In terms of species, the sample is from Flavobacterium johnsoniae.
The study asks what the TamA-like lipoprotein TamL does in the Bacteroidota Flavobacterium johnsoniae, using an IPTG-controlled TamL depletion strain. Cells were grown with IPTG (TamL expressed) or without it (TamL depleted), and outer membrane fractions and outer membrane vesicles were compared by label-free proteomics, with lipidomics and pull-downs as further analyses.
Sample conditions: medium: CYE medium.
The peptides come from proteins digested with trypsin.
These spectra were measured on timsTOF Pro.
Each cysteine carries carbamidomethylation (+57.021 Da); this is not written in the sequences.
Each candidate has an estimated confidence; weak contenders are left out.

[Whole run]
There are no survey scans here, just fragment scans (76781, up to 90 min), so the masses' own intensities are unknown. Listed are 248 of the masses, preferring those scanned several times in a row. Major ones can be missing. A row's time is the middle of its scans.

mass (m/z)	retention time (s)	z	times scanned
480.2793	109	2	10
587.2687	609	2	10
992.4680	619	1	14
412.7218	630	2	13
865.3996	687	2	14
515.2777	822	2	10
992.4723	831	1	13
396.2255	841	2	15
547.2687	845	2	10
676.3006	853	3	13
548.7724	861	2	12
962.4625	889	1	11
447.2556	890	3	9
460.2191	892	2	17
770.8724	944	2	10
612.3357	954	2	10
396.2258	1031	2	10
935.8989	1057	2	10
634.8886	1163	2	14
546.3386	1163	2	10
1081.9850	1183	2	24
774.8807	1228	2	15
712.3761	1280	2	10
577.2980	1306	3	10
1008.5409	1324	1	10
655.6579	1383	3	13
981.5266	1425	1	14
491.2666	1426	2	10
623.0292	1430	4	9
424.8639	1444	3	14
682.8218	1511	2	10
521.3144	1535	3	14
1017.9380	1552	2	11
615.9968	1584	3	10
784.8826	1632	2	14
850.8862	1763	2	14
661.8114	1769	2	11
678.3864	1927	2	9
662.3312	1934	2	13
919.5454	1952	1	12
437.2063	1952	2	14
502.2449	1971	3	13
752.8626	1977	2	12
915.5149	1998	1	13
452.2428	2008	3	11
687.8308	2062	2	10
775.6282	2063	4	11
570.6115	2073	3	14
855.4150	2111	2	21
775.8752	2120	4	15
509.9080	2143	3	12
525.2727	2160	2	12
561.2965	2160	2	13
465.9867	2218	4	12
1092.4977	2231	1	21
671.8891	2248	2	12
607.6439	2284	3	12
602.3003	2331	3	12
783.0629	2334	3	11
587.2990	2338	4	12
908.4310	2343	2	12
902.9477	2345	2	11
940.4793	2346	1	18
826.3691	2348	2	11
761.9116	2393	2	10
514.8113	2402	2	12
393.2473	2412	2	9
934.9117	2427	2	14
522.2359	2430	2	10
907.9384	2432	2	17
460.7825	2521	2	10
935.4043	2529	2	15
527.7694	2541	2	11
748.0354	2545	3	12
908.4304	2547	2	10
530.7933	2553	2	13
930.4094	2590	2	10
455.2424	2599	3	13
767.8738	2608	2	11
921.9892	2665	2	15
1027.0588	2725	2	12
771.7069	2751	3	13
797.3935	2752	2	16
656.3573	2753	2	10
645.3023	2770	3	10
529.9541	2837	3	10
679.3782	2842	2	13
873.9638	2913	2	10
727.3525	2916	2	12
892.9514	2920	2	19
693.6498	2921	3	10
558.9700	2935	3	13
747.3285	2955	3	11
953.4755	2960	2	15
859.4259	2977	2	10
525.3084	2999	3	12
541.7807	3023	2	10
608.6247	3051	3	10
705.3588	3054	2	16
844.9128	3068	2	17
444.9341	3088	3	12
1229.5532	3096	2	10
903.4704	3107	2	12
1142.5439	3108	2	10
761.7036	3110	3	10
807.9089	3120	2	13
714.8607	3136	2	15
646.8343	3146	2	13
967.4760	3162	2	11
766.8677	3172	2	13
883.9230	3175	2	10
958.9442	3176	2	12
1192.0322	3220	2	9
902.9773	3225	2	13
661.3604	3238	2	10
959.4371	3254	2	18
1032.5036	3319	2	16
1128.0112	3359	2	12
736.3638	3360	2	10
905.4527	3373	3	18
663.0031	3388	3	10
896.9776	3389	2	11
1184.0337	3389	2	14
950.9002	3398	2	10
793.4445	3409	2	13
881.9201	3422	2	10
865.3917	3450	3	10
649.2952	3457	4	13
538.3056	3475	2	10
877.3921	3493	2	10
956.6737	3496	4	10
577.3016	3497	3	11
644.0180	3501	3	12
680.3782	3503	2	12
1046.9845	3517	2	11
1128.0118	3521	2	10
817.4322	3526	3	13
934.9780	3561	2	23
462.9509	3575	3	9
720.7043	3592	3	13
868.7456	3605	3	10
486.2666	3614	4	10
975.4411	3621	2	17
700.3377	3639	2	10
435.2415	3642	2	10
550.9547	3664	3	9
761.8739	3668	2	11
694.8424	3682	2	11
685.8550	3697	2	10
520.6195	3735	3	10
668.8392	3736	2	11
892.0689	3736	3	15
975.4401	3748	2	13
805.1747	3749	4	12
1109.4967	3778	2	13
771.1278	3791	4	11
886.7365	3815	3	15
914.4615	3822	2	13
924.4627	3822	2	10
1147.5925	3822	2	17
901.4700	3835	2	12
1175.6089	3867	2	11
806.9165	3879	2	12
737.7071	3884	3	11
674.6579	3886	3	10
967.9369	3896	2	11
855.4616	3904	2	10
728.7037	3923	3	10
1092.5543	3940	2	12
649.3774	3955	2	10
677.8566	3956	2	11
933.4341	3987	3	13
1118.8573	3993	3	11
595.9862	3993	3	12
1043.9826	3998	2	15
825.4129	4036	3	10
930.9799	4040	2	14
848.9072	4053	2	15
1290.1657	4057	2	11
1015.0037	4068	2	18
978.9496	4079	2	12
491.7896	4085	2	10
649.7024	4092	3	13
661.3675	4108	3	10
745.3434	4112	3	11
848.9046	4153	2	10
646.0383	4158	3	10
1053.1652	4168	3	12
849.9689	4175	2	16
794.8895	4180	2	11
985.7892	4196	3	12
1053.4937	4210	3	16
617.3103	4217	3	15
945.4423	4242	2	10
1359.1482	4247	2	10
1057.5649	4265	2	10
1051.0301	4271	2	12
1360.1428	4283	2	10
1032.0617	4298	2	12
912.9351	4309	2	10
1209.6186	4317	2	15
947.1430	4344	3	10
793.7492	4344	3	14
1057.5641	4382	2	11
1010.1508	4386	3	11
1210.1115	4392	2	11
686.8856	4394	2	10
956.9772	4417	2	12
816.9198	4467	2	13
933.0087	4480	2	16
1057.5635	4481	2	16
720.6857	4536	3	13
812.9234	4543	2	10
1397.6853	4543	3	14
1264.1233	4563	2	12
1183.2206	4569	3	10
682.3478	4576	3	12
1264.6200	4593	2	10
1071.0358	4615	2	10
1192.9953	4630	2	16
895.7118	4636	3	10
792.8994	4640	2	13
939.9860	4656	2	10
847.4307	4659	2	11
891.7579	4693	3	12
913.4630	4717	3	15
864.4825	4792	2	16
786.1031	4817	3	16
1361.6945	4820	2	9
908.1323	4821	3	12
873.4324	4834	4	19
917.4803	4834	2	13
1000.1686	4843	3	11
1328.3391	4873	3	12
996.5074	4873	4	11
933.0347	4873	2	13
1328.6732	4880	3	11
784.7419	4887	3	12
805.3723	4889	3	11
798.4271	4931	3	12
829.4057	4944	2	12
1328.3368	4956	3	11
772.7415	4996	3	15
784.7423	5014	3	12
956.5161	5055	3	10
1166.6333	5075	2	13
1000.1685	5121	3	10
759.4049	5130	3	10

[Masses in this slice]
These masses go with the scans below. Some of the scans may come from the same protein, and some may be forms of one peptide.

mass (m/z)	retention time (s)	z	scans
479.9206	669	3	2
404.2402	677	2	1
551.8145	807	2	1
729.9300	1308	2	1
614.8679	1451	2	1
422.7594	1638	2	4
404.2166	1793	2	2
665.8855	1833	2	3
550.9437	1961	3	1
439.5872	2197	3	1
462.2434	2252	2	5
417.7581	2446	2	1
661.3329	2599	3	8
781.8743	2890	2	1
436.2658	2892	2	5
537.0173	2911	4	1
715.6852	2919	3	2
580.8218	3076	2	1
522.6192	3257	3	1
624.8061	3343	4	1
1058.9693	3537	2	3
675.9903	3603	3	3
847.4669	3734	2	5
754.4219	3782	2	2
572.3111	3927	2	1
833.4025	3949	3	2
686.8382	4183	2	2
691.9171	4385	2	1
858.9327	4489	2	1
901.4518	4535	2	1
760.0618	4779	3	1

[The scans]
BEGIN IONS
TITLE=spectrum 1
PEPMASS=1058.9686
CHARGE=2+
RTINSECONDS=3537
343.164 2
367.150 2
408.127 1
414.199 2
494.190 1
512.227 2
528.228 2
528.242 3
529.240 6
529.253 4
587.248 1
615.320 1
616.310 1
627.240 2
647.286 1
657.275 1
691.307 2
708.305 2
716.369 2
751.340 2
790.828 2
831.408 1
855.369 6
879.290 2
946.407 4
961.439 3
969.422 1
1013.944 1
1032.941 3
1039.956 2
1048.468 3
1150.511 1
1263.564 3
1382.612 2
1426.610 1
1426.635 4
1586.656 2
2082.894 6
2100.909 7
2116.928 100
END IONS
Annotated peaks: 615.320 (y5) | 716.369 (y6 +T) | 961.439 (y8 +MN) | 1048.468 (y9 +S) | 1263.564 (y11 +NT) | 1426.635 (y12 +Y) | 343.164 (b3 +NIN[+0.9840]) | 528.242 (b5 +GQ) | 691.307 (b6 +Y) | 1586.656 (b14-17) | 2116.928 (precursor)
Best candidate: NIN[+0.9840]GQYYNTSMNTTFGYK (confidence 75%); alternatively N[+0.9840]INGQYYNTSMNTTFGYK (confidence 10%)
Protein: TonB-dependent receptor (Fjoh_0091, A5FNU5)

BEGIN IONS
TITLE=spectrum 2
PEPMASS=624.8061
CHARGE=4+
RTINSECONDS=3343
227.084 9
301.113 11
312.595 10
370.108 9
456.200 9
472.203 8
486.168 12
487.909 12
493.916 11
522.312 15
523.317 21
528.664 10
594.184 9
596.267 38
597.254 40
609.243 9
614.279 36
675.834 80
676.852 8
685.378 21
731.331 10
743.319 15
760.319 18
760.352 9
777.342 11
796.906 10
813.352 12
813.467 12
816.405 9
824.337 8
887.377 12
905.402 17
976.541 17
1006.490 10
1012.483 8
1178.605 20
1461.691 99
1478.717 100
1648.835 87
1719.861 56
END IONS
Annotated peaks: 522.312 (y4) | 685.378 (y5 +Y) | 813.467 (y6 +K) | 976.541 (y7 +Y) | 1178.605 (y9 +MA) | 675.834 (y11(2+) +GD) | 1478.717 (y12 +Q) | 1648.835 (y14 +GI) | 1719.861 (y15 +A) | 1006.490 (y17(2+) +EY) | 614.279 (b5) | 777.342 (b6 +Y) | 905.402 (b8 +AG) | 1461.691 (y12-17) | 816.405 (y14-17(2+)) | 596.267 (b5-18) | 597.254 (b5-17) | 760.319 (b6-17) | 887.377 (b8-18) | 301.113 (int QGD)
Best candidate: QLENEYAGIQGDMAYKYPIHR (confidence 99%)
Protein: Aspartate-semialdehyde dehydrogenase (asd, A5FKA9)

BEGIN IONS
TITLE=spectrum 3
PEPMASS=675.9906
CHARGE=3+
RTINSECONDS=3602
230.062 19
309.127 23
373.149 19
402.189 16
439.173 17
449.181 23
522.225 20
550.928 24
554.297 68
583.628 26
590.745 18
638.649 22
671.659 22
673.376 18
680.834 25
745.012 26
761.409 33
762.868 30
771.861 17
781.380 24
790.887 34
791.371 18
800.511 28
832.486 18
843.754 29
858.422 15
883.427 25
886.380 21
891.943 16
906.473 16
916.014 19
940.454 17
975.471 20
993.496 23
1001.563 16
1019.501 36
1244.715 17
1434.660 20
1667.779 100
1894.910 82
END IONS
Annotated peaks: 554.297 (y4) | 1019.501 (y8) | 680.834 (y11(2+) +NNL) | 790.887 (y13(2+) +GY) | 1667.779 (y14 +S) | 1894.910 (y16 +NL) | 402.189 (y6-17(2+)) | 449.181 (int GYNN)
Best candidate: MNLSGYNNLAQEHPYFK (confidence 90%)
Protein: DUF3810 domain-containing protein (SAMN05444388_105145, A0A1M5NVX7)

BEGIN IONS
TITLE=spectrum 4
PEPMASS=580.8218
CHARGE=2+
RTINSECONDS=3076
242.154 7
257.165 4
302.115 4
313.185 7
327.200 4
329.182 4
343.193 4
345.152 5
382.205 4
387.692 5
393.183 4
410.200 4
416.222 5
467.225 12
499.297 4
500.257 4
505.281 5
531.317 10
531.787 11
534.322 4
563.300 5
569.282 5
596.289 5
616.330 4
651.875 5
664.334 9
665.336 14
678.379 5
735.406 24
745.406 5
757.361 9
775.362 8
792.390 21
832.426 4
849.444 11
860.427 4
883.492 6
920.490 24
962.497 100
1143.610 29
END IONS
Annotated peaks: 393.183 (y3 +DMK) | 664.334 (y6 +TAV) | 792.390 (y7 +Q) | 962.497 (y9 +GL) | 883.492 (b9) | 775.362 (y7-17) | 387.692 (y7-18(2+))
Best candidate: VVGLQTAVDMK (confidence 99%)
Protein: Aspartate-semialdehyde dehydrogenase (asd, A5FKA9)
Apparently also in the isolation window: QLANGFLAEAK [z=2] - 313.185 (b3) | 531.317 (y5) | 678.379 (y6) | 735.406 (y7) | 849.444 (y8) | 920.490 (y9)

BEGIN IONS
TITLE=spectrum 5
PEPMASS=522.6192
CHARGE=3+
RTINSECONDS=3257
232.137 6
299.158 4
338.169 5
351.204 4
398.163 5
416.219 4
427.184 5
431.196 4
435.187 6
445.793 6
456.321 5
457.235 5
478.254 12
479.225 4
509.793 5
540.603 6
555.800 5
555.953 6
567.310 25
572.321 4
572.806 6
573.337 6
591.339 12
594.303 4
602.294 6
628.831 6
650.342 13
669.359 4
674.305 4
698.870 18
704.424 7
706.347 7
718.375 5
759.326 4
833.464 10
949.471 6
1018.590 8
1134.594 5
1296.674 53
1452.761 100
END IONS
Annotated peaks: nothing assigned
Best candidate: no reliable match

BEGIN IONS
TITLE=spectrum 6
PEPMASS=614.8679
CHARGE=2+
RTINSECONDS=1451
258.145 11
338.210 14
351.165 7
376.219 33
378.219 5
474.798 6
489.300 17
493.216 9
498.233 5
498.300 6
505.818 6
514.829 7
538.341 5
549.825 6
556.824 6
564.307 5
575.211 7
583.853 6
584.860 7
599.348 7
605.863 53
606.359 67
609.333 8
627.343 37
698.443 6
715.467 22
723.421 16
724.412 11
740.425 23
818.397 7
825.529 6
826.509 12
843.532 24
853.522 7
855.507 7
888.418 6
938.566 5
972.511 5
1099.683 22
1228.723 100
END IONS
Annotated peaks: 376.219 (y3 +QTK) | 489.300 (y4 +I) | 627.343 (b5) | 740.425 (b6 +I) | 556.824 (y9-17(2+)) | 609.333 (b5-18) | 605.863 (precursor-18(2+)) | 606.359 (precursor-17(2+)) | 1228.723 (precursor)
Best candidate: VHRSFIIQTK (confidence 90%)
Protein: Two component transcriptional regulator, LytTR family (SAMN05444388_101156, A0A1M5FXJ0)

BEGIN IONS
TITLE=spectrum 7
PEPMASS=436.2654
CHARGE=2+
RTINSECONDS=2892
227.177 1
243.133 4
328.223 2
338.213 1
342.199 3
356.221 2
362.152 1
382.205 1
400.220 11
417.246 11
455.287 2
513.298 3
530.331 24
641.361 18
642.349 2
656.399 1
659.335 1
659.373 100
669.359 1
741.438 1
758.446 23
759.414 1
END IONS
Annotated peaks: 417.246 (y3 +LER) | 530.331 (y4 +I) | 659.373 (y5 +E) | 758.446 (y6 +V) | 342.199 (b3 +LVE) | 455.287 (b4 +I) | 400.220 (y3-17) | 641.361 (y5-18) | 642.349 (y5-17) | 227.177 (int IL) | 243.133 (int EI) | 356.221 (int EIL)
Best candidate: LVEILER (confidence 99%)
Protein: Small ribosomal subunit protein uS17 (rpsQ, A0A1M5L8M4)

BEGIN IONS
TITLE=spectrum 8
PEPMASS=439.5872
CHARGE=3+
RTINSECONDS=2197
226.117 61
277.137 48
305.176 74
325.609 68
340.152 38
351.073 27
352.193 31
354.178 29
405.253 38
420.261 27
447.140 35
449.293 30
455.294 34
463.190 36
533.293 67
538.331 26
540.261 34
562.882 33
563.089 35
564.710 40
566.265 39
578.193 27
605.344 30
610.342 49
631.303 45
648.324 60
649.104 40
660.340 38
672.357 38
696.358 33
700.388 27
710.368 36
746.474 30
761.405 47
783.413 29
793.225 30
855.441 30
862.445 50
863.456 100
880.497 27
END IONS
Annotated peaks: 305.176 (y3 +TGK) | 533.293 (y5 +EV) | 648.324 (y6 +D) | 761.405 (y7 +I) | 862.445 (y8 +T) | 455.294 (b4) | 631.303 (y6-17) | 538.331 (b5-18)
Best candidate: VNKITIDEVTGK (confidence 90%)
Protein: Phospholipid/cholesterol/gamma-HCH transport system substrate-binding protein (SAMN05444388_10254, A0A1M5IDS1)

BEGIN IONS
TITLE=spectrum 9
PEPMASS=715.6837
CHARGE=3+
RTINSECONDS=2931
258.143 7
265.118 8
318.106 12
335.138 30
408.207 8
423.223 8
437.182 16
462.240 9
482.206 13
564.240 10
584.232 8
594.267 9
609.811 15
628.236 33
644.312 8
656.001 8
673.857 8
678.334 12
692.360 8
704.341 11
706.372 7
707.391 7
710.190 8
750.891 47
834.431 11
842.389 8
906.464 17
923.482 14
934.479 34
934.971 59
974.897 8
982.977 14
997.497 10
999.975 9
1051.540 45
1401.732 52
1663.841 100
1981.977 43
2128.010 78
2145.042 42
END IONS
Annotated peaks: 923.482 (y7) | 462.240 (y7(2+)) | 1051.540 (y9 +GA) | 1401.732 (y13) | 750.891 (y14(2+) +V) | 1663.841 (y15 +Y) | 934.479 (y17(2+) +GF) | 1981.977 (y18 +N) | 335.138 (b3 +YNG) | 482.206 (b4 +F) | 999.975 (b18(2+)) | 258.143 (y2-17) | 906.464 (y7-17) | 692.360 (y13-18(2+)) | 982.977 (y18-17(2+)) | 318.106 (b3-17) | 628.236 (b5-17) | 2145.042 (precursor)
Best candidate: YNGFYVGGHVGADKYELQK (confidence 99%)
Protein: DUF3575 domain-containing protein (Fjoh_3440, A5FEB5)

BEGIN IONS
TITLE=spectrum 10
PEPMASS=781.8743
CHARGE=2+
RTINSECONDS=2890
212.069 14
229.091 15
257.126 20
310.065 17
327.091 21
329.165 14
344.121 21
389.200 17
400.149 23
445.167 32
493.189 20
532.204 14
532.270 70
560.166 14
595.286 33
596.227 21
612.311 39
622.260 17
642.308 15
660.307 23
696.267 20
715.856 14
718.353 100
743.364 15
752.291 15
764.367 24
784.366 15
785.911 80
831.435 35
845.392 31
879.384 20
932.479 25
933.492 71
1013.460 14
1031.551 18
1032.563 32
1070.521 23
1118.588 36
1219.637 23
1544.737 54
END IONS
Annotated peaks: 532.270 (y6) | 718.353 (y7 +W) | 831.435 (y8 +I) | 932.479 (y9 +T) | 1031.551 (y10 +V) | 1118.588 (y11 +S) | 1219.637 (y12 +T) | 229.091 (b2 +NN) | 344.121 (b3 +D) | 445.167 (b4 +T) | 532.204 (b5 +S) | 845.392 (b8 +VTI) | 715.856 (y14-18(2+)) | 212.069 (b2-17) | 327.091 (b3-17) | 1013.460 (b9-18) | 389.200 (int TSVT)
Best candidate: NNDTSVTIWGSGSPK (confidence 99%)
Protein: GDP-L-fucose synthase (fcl, A5FN44)

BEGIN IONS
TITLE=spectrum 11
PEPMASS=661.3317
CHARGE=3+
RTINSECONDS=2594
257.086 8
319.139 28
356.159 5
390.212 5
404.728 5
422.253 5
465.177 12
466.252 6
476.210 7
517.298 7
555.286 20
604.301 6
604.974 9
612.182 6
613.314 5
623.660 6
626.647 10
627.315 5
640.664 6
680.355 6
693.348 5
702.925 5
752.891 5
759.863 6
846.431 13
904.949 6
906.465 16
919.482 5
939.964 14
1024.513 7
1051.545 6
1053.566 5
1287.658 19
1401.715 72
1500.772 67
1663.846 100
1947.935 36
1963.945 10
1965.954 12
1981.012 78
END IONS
Against scan 9, the neutral mass is about 163.06 Da lighter. The peaks in common include scan 9's y9, y13 and y15.
Annotated peaks: 517.298 (y4) | 680.355 (y5 +Y) | 404.728 (y6(2+) +K) | 1051.545 (y9 +GAD) | 1287.658 (y11 +HV) | 1401.715 (y13 +GG) | 1500.772 (y14 +V) | 1663.846 (y15 +Y) | 555.286 (y15(3+)) | 319.139 (b3 +NGF) | 906.465 (y7-17) | 465.177 (b4-17)
Best candidate: NGFYVGGHVGADKYELQK (confidence 90%)
Protein: DUF3575 domain-containing protein (Fjoh_3440, A5FEB5)

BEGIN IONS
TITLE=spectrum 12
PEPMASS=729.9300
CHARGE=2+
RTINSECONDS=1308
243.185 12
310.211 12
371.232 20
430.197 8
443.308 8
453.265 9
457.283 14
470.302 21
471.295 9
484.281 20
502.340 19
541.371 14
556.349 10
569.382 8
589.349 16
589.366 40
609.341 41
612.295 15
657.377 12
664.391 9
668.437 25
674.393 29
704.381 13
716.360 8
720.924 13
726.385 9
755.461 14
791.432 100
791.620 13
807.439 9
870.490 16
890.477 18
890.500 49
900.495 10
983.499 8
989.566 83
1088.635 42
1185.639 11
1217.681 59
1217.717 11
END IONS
Annotated peaks: 502.340 (y4) | 589.366 (y5 +S) | 704.381 (y6 +D) | 791.432 (y7 +S) | 890.500 (y8 +V) | 989.566 (y9 +V) | 1088.635 (y10 +V) | 1217.681 (y11 +E) | 609.341 (y11(2+)) | 371.232 (b3 +LKE) | 470.302 (b4 +V) | 668.437 (b6 +VV) | 755.461 (b7 +S) | 870.490 (b8 +D) | 664.391 (y12-18(2+)) | 453.265 (b4-17) | 720.924 (precursor-18(2+)) | 430.197 (int DSNL)
Best candidate: LKEVVVSDSNLKK (confidence 99%)
Protein: TonB-dependent receptor (Fjoh_0091, A5FNU5)

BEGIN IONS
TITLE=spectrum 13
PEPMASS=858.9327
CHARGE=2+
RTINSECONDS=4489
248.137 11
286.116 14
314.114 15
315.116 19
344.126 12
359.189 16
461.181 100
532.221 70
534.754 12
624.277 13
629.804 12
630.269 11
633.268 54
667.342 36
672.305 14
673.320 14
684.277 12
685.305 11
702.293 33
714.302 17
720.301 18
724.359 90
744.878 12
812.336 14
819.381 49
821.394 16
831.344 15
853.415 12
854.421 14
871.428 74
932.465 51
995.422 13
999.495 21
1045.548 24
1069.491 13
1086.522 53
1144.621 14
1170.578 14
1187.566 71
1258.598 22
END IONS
Annotated peaks: 819.381 (y7) | 932.465 (y8 +L) | 1045.548 (y9 +L) | 1144.621 (y10 +V) | 744.878 (y13(2+) +SWA) | 672.305 (b6)
Best candidate: NNSWAVLLGDEETIR (confidence 90%)
Protein: Hypothetical lipoprotein (Fjoh_1351, A5FK82)

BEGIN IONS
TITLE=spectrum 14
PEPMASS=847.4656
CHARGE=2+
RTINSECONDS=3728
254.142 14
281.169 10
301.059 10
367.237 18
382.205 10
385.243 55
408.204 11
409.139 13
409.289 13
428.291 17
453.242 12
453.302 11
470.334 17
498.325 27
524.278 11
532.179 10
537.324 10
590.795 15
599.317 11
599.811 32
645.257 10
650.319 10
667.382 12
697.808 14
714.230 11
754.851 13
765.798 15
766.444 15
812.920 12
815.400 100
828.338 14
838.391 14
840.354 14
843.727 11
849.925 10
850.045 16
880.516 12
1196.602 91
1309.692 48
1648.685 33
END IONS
Annotated peaks: 815.400 (y7) | 408.204 (y7(2+)) | 667.382 (b5)
Best candidate: KHKCIIVDDEPLAR (confidence 60%)
Protein: Two component transcriptional regulator, LytTR family (SAMN05444388_101156, A0A1M5FXJ0), if the peptide is right

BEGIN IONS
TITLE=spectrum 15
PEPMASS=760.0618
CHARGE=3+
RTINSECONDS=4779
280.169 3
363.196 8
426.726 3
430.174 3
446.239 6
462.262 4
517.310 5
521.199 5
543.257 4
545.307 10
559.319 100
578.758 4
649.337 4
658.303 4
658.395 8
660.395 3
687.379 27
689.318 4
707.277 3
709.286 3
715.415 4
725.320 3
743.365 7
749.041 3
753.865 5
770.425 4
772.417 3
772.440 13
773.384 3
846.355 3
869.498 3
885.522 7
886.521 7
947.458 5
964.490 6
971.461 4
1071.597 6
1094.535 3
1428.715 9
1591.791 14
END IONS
Annotated peaks: 363.196 (y3 +TSR) | 462.262 (y4 +V) | 559.319 (y5 +P) | 280.169 (y5(2+)) | 687.379 (y6 +Q) | 964.490 (y8 +NY) | 753.865 (y12(2+)) | 446.239 (b4) | 545.307 (b5 +V) | 658.395 (b6 +L) | 772.440 (b7 +N) | 885.522 (b8 +L) | 1071.597 (b9 +W) | 1428.715 (b12 +NEN) | 1591.791 (b13 +Y) | 947.458 (y8-17) | 517.310 (a5) | 430.174 (int WNE) | 521.199 (int NENY) | 543.257 (int LWNE) | 886.521 (b8 13C)
Best candidate: IGFQVLNLWNENYQPVTSR (confidence 99%)
Protein: TonB-dependent receptor (Fjoh_0091, A5FNU5)

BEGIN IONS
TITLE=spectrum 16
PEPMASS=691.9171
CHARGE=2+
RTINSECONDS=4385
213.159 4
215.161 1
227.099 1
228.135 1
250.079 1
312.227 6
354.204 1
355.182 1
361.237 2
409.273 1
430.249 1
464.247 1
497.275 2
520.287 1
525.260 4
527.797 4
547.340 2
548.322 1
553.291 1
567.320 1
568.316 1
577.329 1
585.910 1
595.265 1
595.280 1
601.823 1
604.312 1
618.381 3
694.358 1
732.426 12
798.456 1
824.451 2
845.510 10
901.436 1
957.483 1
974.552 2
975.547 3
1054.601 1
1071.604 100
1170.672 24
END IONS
Annotated peaks: 547.340 (y5) | 618.381 (y6 +A) | 732.426 (y7 +N) | 845.510 (y8 +I) | 974.552 (y9 +E) | 1071.604 (y10 +P) | 1170.672 (y11 +V) | 213.159 (b2 +LV) | 312.227 (b3 +V) | 527.797 (y10-17(2+)) | 577.329 (y11-17(2+)) | 228.135 (int IN)
Best candidate: LVVPEINASVLTK (confidence 99%)
Protein: Aspartate-semialdehyde dehydrogenase (asd, A5FKA9)

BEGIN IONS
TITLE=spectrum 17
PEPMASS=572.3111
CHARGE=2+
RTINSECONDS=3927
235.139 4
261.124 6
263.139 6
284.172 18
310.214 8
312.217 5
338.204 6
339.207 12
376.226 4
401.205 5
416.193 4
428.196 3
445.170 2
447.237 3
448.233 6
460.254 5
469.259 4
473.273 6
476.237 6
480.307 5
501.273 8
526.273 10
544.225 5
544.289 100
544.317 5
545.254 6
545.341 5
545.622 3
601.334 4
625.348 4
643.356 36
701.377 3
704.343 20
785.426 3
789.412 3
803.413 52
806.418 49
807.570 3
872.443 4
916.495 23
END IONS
Annotated peaks: 284.172 (y2 +HK) | 447.237 (y3 +Y) | 544.289 (y4 +P) | 643.356 (y5 +V) | 806.418 (y6 +Y) | 460.254 (y7(2+) +I) | 338.204 (b3 +[-17.0265]-QLI) | 501.273 (b4 +Y) | 310.214 (a3) | 473.273 (a4) | 261.124 (int PY) | 263.139 (int YV) | 376.226 (int IYV)
Best candidate: [-17.0265]-QLIYVPYHK (confidence 99%)
Protein: TonB-dependent receptor (Fjoh_0091, A5FNU5)
Apparently also in the isolation window: DLIVDIAEEK [z=2] - 476.237 (y4) | 704.343 (y6) | 803.413 (y7) | 916.495 (y8)

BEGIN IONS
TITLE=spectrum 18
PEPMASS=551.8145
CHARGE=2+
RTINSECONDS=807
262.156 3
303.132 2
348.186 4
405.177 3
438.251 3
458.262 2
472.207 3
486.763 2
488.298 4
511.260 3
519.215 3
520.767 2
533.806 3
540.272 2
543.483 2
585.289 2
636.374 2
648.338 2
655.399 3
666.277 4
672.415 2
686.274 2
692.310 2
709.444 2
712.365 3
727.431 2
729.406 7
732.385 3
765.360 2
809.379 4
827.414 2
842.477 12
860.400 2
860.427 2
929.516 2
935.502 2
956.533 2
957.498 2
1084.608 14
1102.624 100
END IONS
Annotated peaks: 348.186 (y3 +SNK) | 842.477 (b8) | 956.533 (b9 +N) | 438.251 (b4-18) | 636.374 (b6-18) | 1102.624 (precursor)
Best candidate: ERIGVVTSNK (confidence 90%)
Protein: Small ribosomal subunit protein uS17 (rpsQ, A0A1M5L8M4)

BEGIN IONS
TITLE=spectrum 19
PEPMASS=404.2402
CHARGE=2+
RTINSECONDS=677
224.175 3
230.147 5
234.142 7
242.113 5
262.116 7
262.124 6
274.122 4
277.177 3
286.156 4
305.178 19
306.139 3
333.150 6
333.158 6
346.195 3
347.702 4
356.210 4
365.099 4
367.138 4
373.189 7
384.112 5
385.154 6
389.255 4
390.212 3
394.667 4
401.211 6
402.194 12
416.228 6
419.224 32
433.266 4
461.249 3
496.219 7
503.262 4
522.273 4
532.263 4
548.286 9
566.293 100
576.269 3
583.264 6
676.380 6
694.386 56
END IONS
Annotated peaks: 234.142 (y2 +SK) | 305.178 (y3 +A) | 419.224 (y4 +N) | 566.293 (y5 +F) | 694.386 (y6 +K) | 347.702 (y6(2+)) | 389.255 (b3 +LKF) | 401.211 (y4-18) | 402.194 (y4-17) | 548.286 (y5-18) | 676.380 (y6-18) | 224.175 (b2-18) | 262.116 (int FN) | 390.212 (int KFN) | 461.249 (int KFNA)
Best candidate: LKFNASK (confidence 99%)
Protein: TonB-dependent receptor (Fjoh_0091, A5FNU5)

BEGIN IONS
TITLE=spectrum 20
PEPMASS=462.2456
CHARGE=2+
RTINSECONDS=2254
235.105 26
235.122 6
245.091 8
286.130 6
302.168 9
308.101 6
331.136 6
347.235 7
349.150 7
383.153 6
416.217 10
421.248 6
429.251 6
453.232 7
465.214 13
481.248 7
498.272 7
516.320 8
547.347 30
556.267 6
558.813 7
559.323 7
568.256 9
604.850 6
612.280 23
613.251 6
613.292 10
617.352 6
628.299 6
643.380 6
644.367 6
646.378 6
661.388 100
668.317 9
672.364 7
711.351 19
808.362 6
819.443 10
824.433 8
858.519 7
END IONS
Annotated peaks: 347.235 (y3 +TVK) | 547.347 (y5 +SI) | 661.388 (y6 +N) | 643.380 (y6-18) | 644.367 (y6-17) | 245.091 (b2-18) | 235.105 (a2) | 349.150 (a3) | 453.232 (precursor-18(2+)) | 416.217 (int NSIT)
Best candidate: DFNSITVK (confidence 90%)
Protein: TonB-dependent receptor (Fjoh_0091, A5FNU5)
Apparently also in the isolation window: TLVFCTGK [z=2] - 465.214 (y4) | 612.280 (y5) | 711.351 (y6) | 824.433 (y7)

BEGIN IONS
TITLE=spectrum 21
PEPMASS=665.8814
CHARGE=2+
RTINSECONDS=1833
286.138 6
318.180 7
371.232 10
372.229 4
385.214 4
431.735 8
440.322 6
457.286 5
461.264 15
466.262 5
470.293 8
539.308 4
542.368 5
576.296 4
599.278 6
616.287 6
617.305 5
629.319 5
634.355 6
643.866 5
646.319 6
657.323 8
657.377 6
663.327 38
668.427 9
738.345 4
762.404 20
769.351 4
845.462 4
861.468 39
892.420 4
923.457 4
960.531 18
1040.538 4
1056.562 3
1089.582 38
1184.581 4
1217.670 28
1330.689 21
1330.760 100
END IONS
Compared with scan 12, the neutral mass is about 128.10 Da lighter. The peaks in common include scan 12's b3, b4 and b6. Moved by the same mass: that scan's y5 to 461.264 (y4 here), y6 to 576.296 (y5 here), y7 to 663.327 (y6 here), y8 to 762.404 (y7 here), y9 to 861.468 (y8 here).
Annotated peaks: 461.264 (y4) | 576.296 (y5 +D) | 663.327 (y6 +S) | 762.404 (y7 +V) | 861.468 (y8 +V) | 960.531 (y9 +V) | 1089.582 (y10 +E) | 1217.670 (y11 +K) | 371.232 (b3 +LKE) | 470.293 (b4 +V) | 668.427 (b6 +VV) | 657.377 (precursor-17(2+)) | 1330.760 (precursor)
Best candidate: LKEVVVSDSNLK (confidence 99%)
Protein: TonB-dependent receptor (Fjoh_0091, A5FNU5)

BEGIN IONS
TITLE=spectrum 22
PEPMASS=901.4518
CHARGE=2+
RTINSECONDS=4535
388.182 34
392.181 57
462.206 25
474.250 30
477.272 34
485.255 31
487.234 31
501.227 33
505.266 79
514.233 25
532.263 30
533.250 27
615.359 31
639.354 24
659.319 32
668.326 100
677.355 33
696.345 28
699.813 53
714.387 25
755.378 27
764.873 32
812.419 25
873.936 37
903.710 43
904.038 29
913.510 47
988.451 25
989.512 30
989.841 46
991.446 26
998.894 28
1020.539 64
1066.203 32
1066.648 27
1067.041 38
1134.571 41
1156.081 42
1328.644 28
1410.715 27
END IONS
Annotated peaks: 1020.539 (y9) | 1134.571 (y10 +N) | 1410.715 (y12 +IY) | 392.181 (b3 +YVE) | 505.266 (b4 +I) | 668.326 (b5 +Y) | 477.272 (a4)
Best candidate: YVEIYNPLGDLNTYK (confidence 90%)
Protein: Hypothetical lipoprotein (Fjoh_1351, A5FK82)

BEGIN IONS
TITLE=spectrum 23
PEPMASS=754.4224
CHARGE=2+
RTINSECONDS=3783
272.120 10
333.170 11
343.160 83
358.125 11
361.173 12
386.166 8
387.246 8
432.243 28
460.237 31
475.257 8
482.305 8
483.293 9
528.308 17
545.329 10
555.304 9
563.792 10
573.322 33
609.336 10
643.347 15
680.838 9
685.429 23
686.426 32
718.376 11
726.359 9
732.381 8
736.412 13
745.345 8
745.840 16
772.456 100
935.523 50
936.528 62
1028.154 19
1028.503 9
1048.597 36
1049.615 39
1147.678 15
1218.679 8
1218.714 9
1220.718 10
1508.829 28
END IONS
Annotated peaks: 685.429 (y7) | 772.456 (y8 +S) | 935.523 (y9 +Y) | 1048.597 (y10 +I) | 1147.678 (y11 +V) | 1218.714 (y12 +A) | 361.173 (b4) | 460.237 (b5 +V) | 573.322 (b6 +I) | 272.120 (b3-18) | 343.160 (b4-18) | 555.304 (b6-18) | 718.376 (b7-18) | 545.329 (a6)
Best candidate: TSTAVIYSPSLIAGK (confidence 90%)
Protein: Phospholipid/cholesterol/gamma-HCH transport system substrate-binding protein (SAMN05444388_10254, A0A1M5IDS1)

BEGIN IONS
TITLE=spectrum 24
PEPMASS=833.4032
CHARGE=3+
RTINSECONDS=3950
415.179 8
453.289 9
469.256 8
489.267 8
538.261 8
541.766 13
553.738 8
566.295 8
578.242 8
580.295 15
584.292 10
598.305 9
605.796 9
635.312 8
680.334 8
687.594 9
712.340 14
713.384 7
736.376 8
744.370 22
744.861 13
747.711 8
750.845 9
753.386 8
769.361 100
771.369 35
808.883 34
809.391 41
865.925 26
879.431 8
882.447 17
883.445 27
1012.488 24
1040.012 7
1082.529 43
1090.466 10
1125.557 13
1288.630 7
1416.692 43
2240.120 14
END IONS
Annotated peaks: 469.256 (y3 +FFR) | 598.305 (y4 +E) | 712.340 (y5 +N) | 769.361 (y6 +G) | 882.447 (y7 +I) | 1082.529 (y9 +AE) | 541.766 (y9(2+)) | 605.796 (y10(2+) +Q) | 2240.120 (y19) | 1125.557 (b11) | 1288.630 (b12 +Y) | 1416.692 (b13 +Q) | 744.370 (b14(2+) +A) | 808.883 (b15(2+) +E) | 580.295 (y4-18) | 809.391 (b15(2+) 13C)
Best candidate: SGNPNLKPETSYQAEIGNEFFR (confidence 90%)
Protein: TonB-dependent receptor (Fjoh_0091, A5FNU5)

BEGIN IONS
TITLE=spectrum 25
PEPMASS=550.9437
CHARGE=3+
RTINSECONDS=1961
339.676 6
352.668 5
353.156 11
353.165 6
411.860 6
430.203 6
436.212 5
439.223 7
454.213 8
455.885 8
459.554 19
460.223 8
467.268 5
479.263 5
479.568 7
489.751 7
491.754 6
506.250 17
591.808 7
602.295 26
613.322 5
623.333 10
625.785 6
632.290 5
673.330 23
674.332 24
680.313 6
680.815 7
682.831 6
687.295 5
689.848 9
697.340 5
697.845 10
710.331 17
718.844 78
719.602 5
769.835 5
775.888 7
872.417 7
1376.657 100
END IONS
Annotated peaks: nothing assigned
Best candidate: unassigned

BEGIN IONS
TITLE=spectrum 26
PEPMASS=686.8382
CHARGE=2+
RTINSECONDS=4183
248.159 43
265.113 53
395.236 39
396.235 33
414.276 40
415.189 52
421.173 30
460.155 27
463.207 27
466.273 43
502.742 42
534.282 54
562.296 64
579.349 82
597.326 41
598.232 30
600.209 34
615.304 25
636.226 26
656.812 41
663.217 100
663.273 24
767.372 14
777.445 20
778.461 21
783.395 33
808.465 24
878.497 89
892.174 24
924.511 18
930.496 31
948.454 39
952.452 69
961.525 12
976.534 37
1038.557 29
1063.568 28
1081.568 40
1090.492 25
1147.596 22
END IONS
Annotated peaks: 248.159 (y2 +TK) | 395.236 (y3 +F) | 466.273 (y4 +A) | 579.349 (y5 +L) | 878.497 (y8 +ADL) | 663.217 (b6-18)
Best candidate: EYSDADLLAFTK (confidence 90%)
Protein: DUF3810 domain-containing protein (SAMN05444388_105145, A0A1M5NVX7)

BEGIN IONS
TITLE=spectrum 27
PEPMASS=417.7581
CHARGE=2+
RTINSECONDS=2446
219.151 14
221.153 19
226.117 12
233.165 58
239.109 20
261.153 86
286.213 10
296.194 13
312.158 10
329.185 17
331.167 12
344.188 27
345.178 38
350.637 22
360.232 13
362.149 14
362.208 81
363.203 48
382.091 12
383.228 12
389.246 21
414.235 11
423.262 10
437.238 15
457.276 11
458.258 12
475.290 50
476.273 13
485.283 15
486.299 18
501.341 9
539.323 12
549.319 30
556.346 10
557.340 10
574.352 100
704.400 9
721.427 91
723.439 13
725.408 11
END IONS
Annotated peaks: 261.153 (y2 +NK) | 362.208 (y3 +T) | 475.290 (y4 +I) | 721.427 (y6 +FV) | 360.232 (b3 +IFV) | 574.352 (b5 +IT) | 344.188 (y3-18) | 345.178 (y3-17) | 457.276 (y4-18) | 458.258 (y4-17) | 557.340 (y5-17) | 704.400 (y6-17) | 556.346 (b5-18) | 233.165 (a2) | 329.185 (int ITN)
Best candidate: IFVITNK (confidence 98%)
Protein: Nitroreductase (SAMN05444388_11470, A0A1M5UNL2)

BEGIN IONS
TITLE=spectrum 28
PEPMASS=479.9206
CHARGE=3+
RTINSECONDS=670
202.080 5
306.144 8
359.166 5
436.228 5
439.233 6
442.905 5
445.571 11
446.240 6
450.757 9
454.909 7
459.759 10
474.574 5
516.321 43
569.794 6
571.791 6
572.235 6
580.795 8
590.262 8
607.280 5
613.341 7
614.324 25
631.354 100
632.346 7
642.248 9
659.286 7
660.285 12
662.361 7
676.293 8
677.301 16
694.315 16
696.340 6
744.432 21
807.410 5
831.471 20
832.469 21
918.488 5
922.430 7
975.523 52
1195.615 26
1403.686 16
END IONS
Annotated peaks: 516.321 (y4) | 631.354 (y5 +D) | 744.432 (y6 +I) | 831.471 (y7 +S) | 918.488 (y8 +S) | 459.759 (y8(2+)) | 975.523 (y9 +G) | 569.794 (y10(2+) +Y) | 1195.615 (y11 +G) | 662.361 (y12(2+) +K) | 607.280 (b6) | 694.315 (b7 +S) | 807.410 (b8 +I) | 922.430 (b9 +D) | 613.341 (y5-18) | 614.324 (y5-17) | 450.757 (y8-18(2+)) | 590.262 (b6-17) | 676.293 (b7-18) | 677.301 (b7-17) | 832.469 (y7 13C)
Best candidate: NKGYGSSIDNVKR (confidence 99%)
Protein: TonB-dependent receptor (Fjoh_0091, A5FNU5)

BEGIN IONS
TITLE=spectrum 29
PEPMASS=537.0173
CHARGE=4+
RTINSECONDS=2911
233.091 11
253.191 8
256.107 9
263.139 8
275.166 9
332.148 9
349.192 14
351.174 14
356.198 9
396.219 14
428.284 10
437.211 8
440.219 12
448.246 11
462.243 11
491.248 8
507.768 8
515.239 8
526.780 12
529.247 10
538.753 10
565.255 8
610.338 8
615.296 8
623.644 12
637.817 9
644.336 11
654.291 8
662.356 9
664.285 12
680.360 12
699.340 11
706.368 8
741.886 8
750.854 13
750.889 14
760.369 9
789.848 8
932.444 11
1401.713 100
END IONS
The same neutral mass as scan 9, in a different charge state and at about the same time. The peaks in common include that scan's y7(2+), y13 and y14(2+).
Annotated peaks: 275.166 (y2 +QK) | 680.360 (y5 +YEL) | 462.243 (y7(2+) +DK) | 644.336 (y11(2+)) | 1401.713 (y13 +GG) | 750.889 (y14(2+) +V) | 662.356 (y5-18) | 396.219 (y6-17(2+)) | 741.886 (y14-18(2+)) | 538.753 (b10-18(2+)) | 263.139 (int YV) | 351.174 (int VGGH)
Best candidate: YNGFYVGGHVGADKYELQK (confidence 90%)
Protein: DUF3575 domain-containing protein (Fjoh_3440, A5FEB5)

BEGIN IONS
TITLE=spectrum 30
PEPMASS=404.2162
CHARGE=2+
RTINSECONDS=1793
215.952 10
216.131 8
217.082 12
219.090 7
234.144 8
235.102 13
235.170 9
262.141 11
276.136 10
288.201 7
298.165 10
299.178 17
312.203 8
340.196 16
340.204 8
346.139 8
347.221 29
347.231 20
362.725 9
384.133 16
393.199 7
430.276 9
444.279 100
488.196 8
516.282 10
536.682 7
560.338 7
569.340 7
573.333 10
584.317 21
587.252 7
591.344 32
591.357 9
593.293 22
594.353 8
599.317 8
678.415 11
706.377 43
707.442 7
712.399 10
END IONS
Annotated peaks: 234.144 (y2 +SK) | 347.231 (y3 +I) | 444.279 (y4 +P) | 591.344 (y5 +F) | 706.377 (y6 +D) | 217.082 (b2 +TD) | 216.131 (y2-18) | 573.333 (y5-18) | 346.139 (b3-18)
Best candidate: TDFPISK (confidence 99%)
Protein: Phospholipid/cholesterol/gamma-HCH transport system substrate-binding protein (SAMN05444388_10254, A0A1M5IDS1)

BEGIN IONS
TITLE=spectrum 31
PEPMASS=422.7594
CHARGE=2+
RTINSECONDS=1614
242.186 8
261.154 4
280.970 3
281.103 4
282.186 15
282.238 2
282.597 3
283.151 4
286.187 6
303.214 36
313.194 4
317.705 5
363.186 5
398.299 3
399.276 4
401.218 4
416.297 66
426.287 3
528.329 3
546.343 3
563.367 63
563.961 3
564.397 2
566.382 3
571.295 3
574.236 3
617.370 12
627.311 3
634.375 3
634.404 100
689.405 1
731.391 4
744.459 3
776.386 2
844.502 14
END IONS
Annotated peaks: 303.214 (y2 +RK) | 416.297 (y3 +L) | 634.375 (y5 +AM[+15.9949]) | 282.186 (b3 +LPA) | 286.187 (y2-17) | 399.276 (y3-17) | 634.404 (b6-64) | 844.502 (precursor)
Best candidate: LPAM[+15.9949]LRK (confidence 85%)
Protein: GDP-L-fucose synthase (fcl, A5FN44)

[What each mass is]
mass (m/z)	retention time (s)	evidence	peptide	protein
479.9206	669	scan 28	NKGYGSSIDNVKR	TonB-dependent receptor (A5FNU5)
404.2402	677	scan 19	LKFNASK	TonB-dependent receptor (A5FNU5)
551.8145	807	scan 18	ERIGVVTSNK	rpsQ
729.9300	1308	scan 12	LKEVVVSDSNLKK	TonB-dependent receptor (A5FNU5)
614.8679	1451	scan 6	VHRSFIIQTK	Two component transcriptional regulator, LytTR family (A0A1M5FXJ0)
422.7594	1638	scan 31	LPAM[+15.9949]LRK	fcl
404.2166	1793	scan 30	TDFPISK	Phospholipid/cholesterol/gamma-HCH transport system substrate-binding protein (A0A1M5IDS1)
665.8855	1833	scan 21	LKEVVVSDSNLK	TonB-dependent receptor (A5FNU5)
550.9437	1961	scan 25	unknown	-
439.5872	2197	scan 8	VNKITIDEVTGK	Phospholipid/cholesterol/gamma-HCH transport system substrate-binding protein (A0A1M5IDS1)
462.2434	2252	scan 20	DFNSITVK	TonB-dependent receptor (A5FNU5)
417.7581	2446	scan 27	IFVITNK	Nitroreductase (A0A1M5UNL2)
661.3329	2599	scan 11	NGFYVGGHVGADKYELQK	DUF3575 domain-containing protein (A5FEB5)
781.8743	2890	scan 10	NNDTSVTIWGSGSPK	fcl
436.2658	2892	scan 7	LVEILER	rpsQ
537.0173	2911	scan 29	YNGFYVGGHVGADKYELQK	DUF3575 domain-containing protein (A5FEB5)
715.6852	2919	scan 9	YNGFYVGGHVGADKYELQK	DUF3575 domain-containing protein (A5FEB5)
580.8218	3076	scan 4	VVGLQTAVDMK	asd
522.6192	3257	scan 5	unknown	-
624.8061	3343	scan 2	QLENEYAGIQGDMAYKYPIHR	asd
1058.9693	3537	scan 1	NIN[+0.9840]GQYYNTSMNTTFGYK (site uncertain)	TonB-dependent receptor (A5FNU5)
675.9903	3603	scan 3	MNLSGYNNLAQEHPYFK	DUF3810 domain-containing protein (A0A1M5NVX7)
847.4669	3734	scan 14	KHKCIIVDDEPLAR (uncertain)	Two component transcriptional regulator, LytTR family (A0A1M5FXJ0), if the peptide is right
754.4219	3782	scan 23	TSTAVIYSPSLIAGK	Phospholipid/cholesterol/gamma-HCH transport system substrate-binding protein (A0A1M5IDS1)
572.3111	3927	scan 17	[-17.0265]-QLIYVPYHK	TonB-dependent receptor (A5FNU5)
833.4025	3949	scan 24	SGNPNLKPETSYQAEIGNEFFR	TonB-dependent receptor (A5FNU5)
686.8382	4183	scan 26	EYSDADLLAFTK	DUF3810 domain-containing protein (A0A1M5NVX7)
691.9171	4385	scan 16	LVVPEINASVLTK	asd
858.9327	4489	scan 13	NNSWAVLLGDEETIR	Hypothetical lipoprotein (A5FK82)
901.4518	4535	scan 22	YVEIYNPLGDLNTYK	Hypothetical lipoprotein (A5FK82)
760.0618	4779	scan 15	IGFQVLNLWNENYQPVTSR	TonB-dependent receptor (A5FNU5)

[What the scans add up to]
- Scans 1, 12, 15, 17, 19, 20, 21, 24 and 28: 9 peptides of TonB-dependent receptor (Fjoh_0091, A5FNU5). These scans cover residues 15-27, 108-115, 196-213, 320-332, 383-389, 404-425, 508-516 and 574-592 of its 607 residues.
- Scans 2, 4 and 16: 3 peptides of Aspartate-semialdehyde dehydrogenase (asd, A5FKA9). These scans cover residues 52-62, 104-116 and 165-185 of its 329 residues.
- Scans 3 and 26: 2 peptides of DUF3810 domain-containing protein (SAMN05444388_105145, A0A1M5NVX7). These scans cover residues 122-133 and 166-182 of its 353 residues.
- Scans 7 and 18: 2 peptides of Small ribosomal subunit protein uS17 (rpsQ, A0A1M5L8M4). These scans cover residues 10-19 and 78-84 of its 86 residues.
- Scans 8, 23 and 30: 3 peptides of Phospholipid/cholesterol/gamma-HCH transport system substrate-binding protein (SAMN05444388_10254, A0A1M5IDS1). These scans cover residues 65-76 and 85-106 of its 321 residues.
- Scans 9, 11 and 29: 2 peptides of DUF3575 domain-containing protein (Fjoh_3440, A5FEB5). These scans cover residues 83-101 of its 184 residues.
- Scans 10 and 31: 2 peptides of GDP-L-fucose synthase (fcl, A5FN44). These scans cover residues 182-188 and 195-209 of its 311 residues.
- Scans 13 and 22: 2 peptides of Hypothetical lipoprotein (Fjoh_1351, A5FK82). These scans cover residues 56-70 and 184-198 of its 239 residues.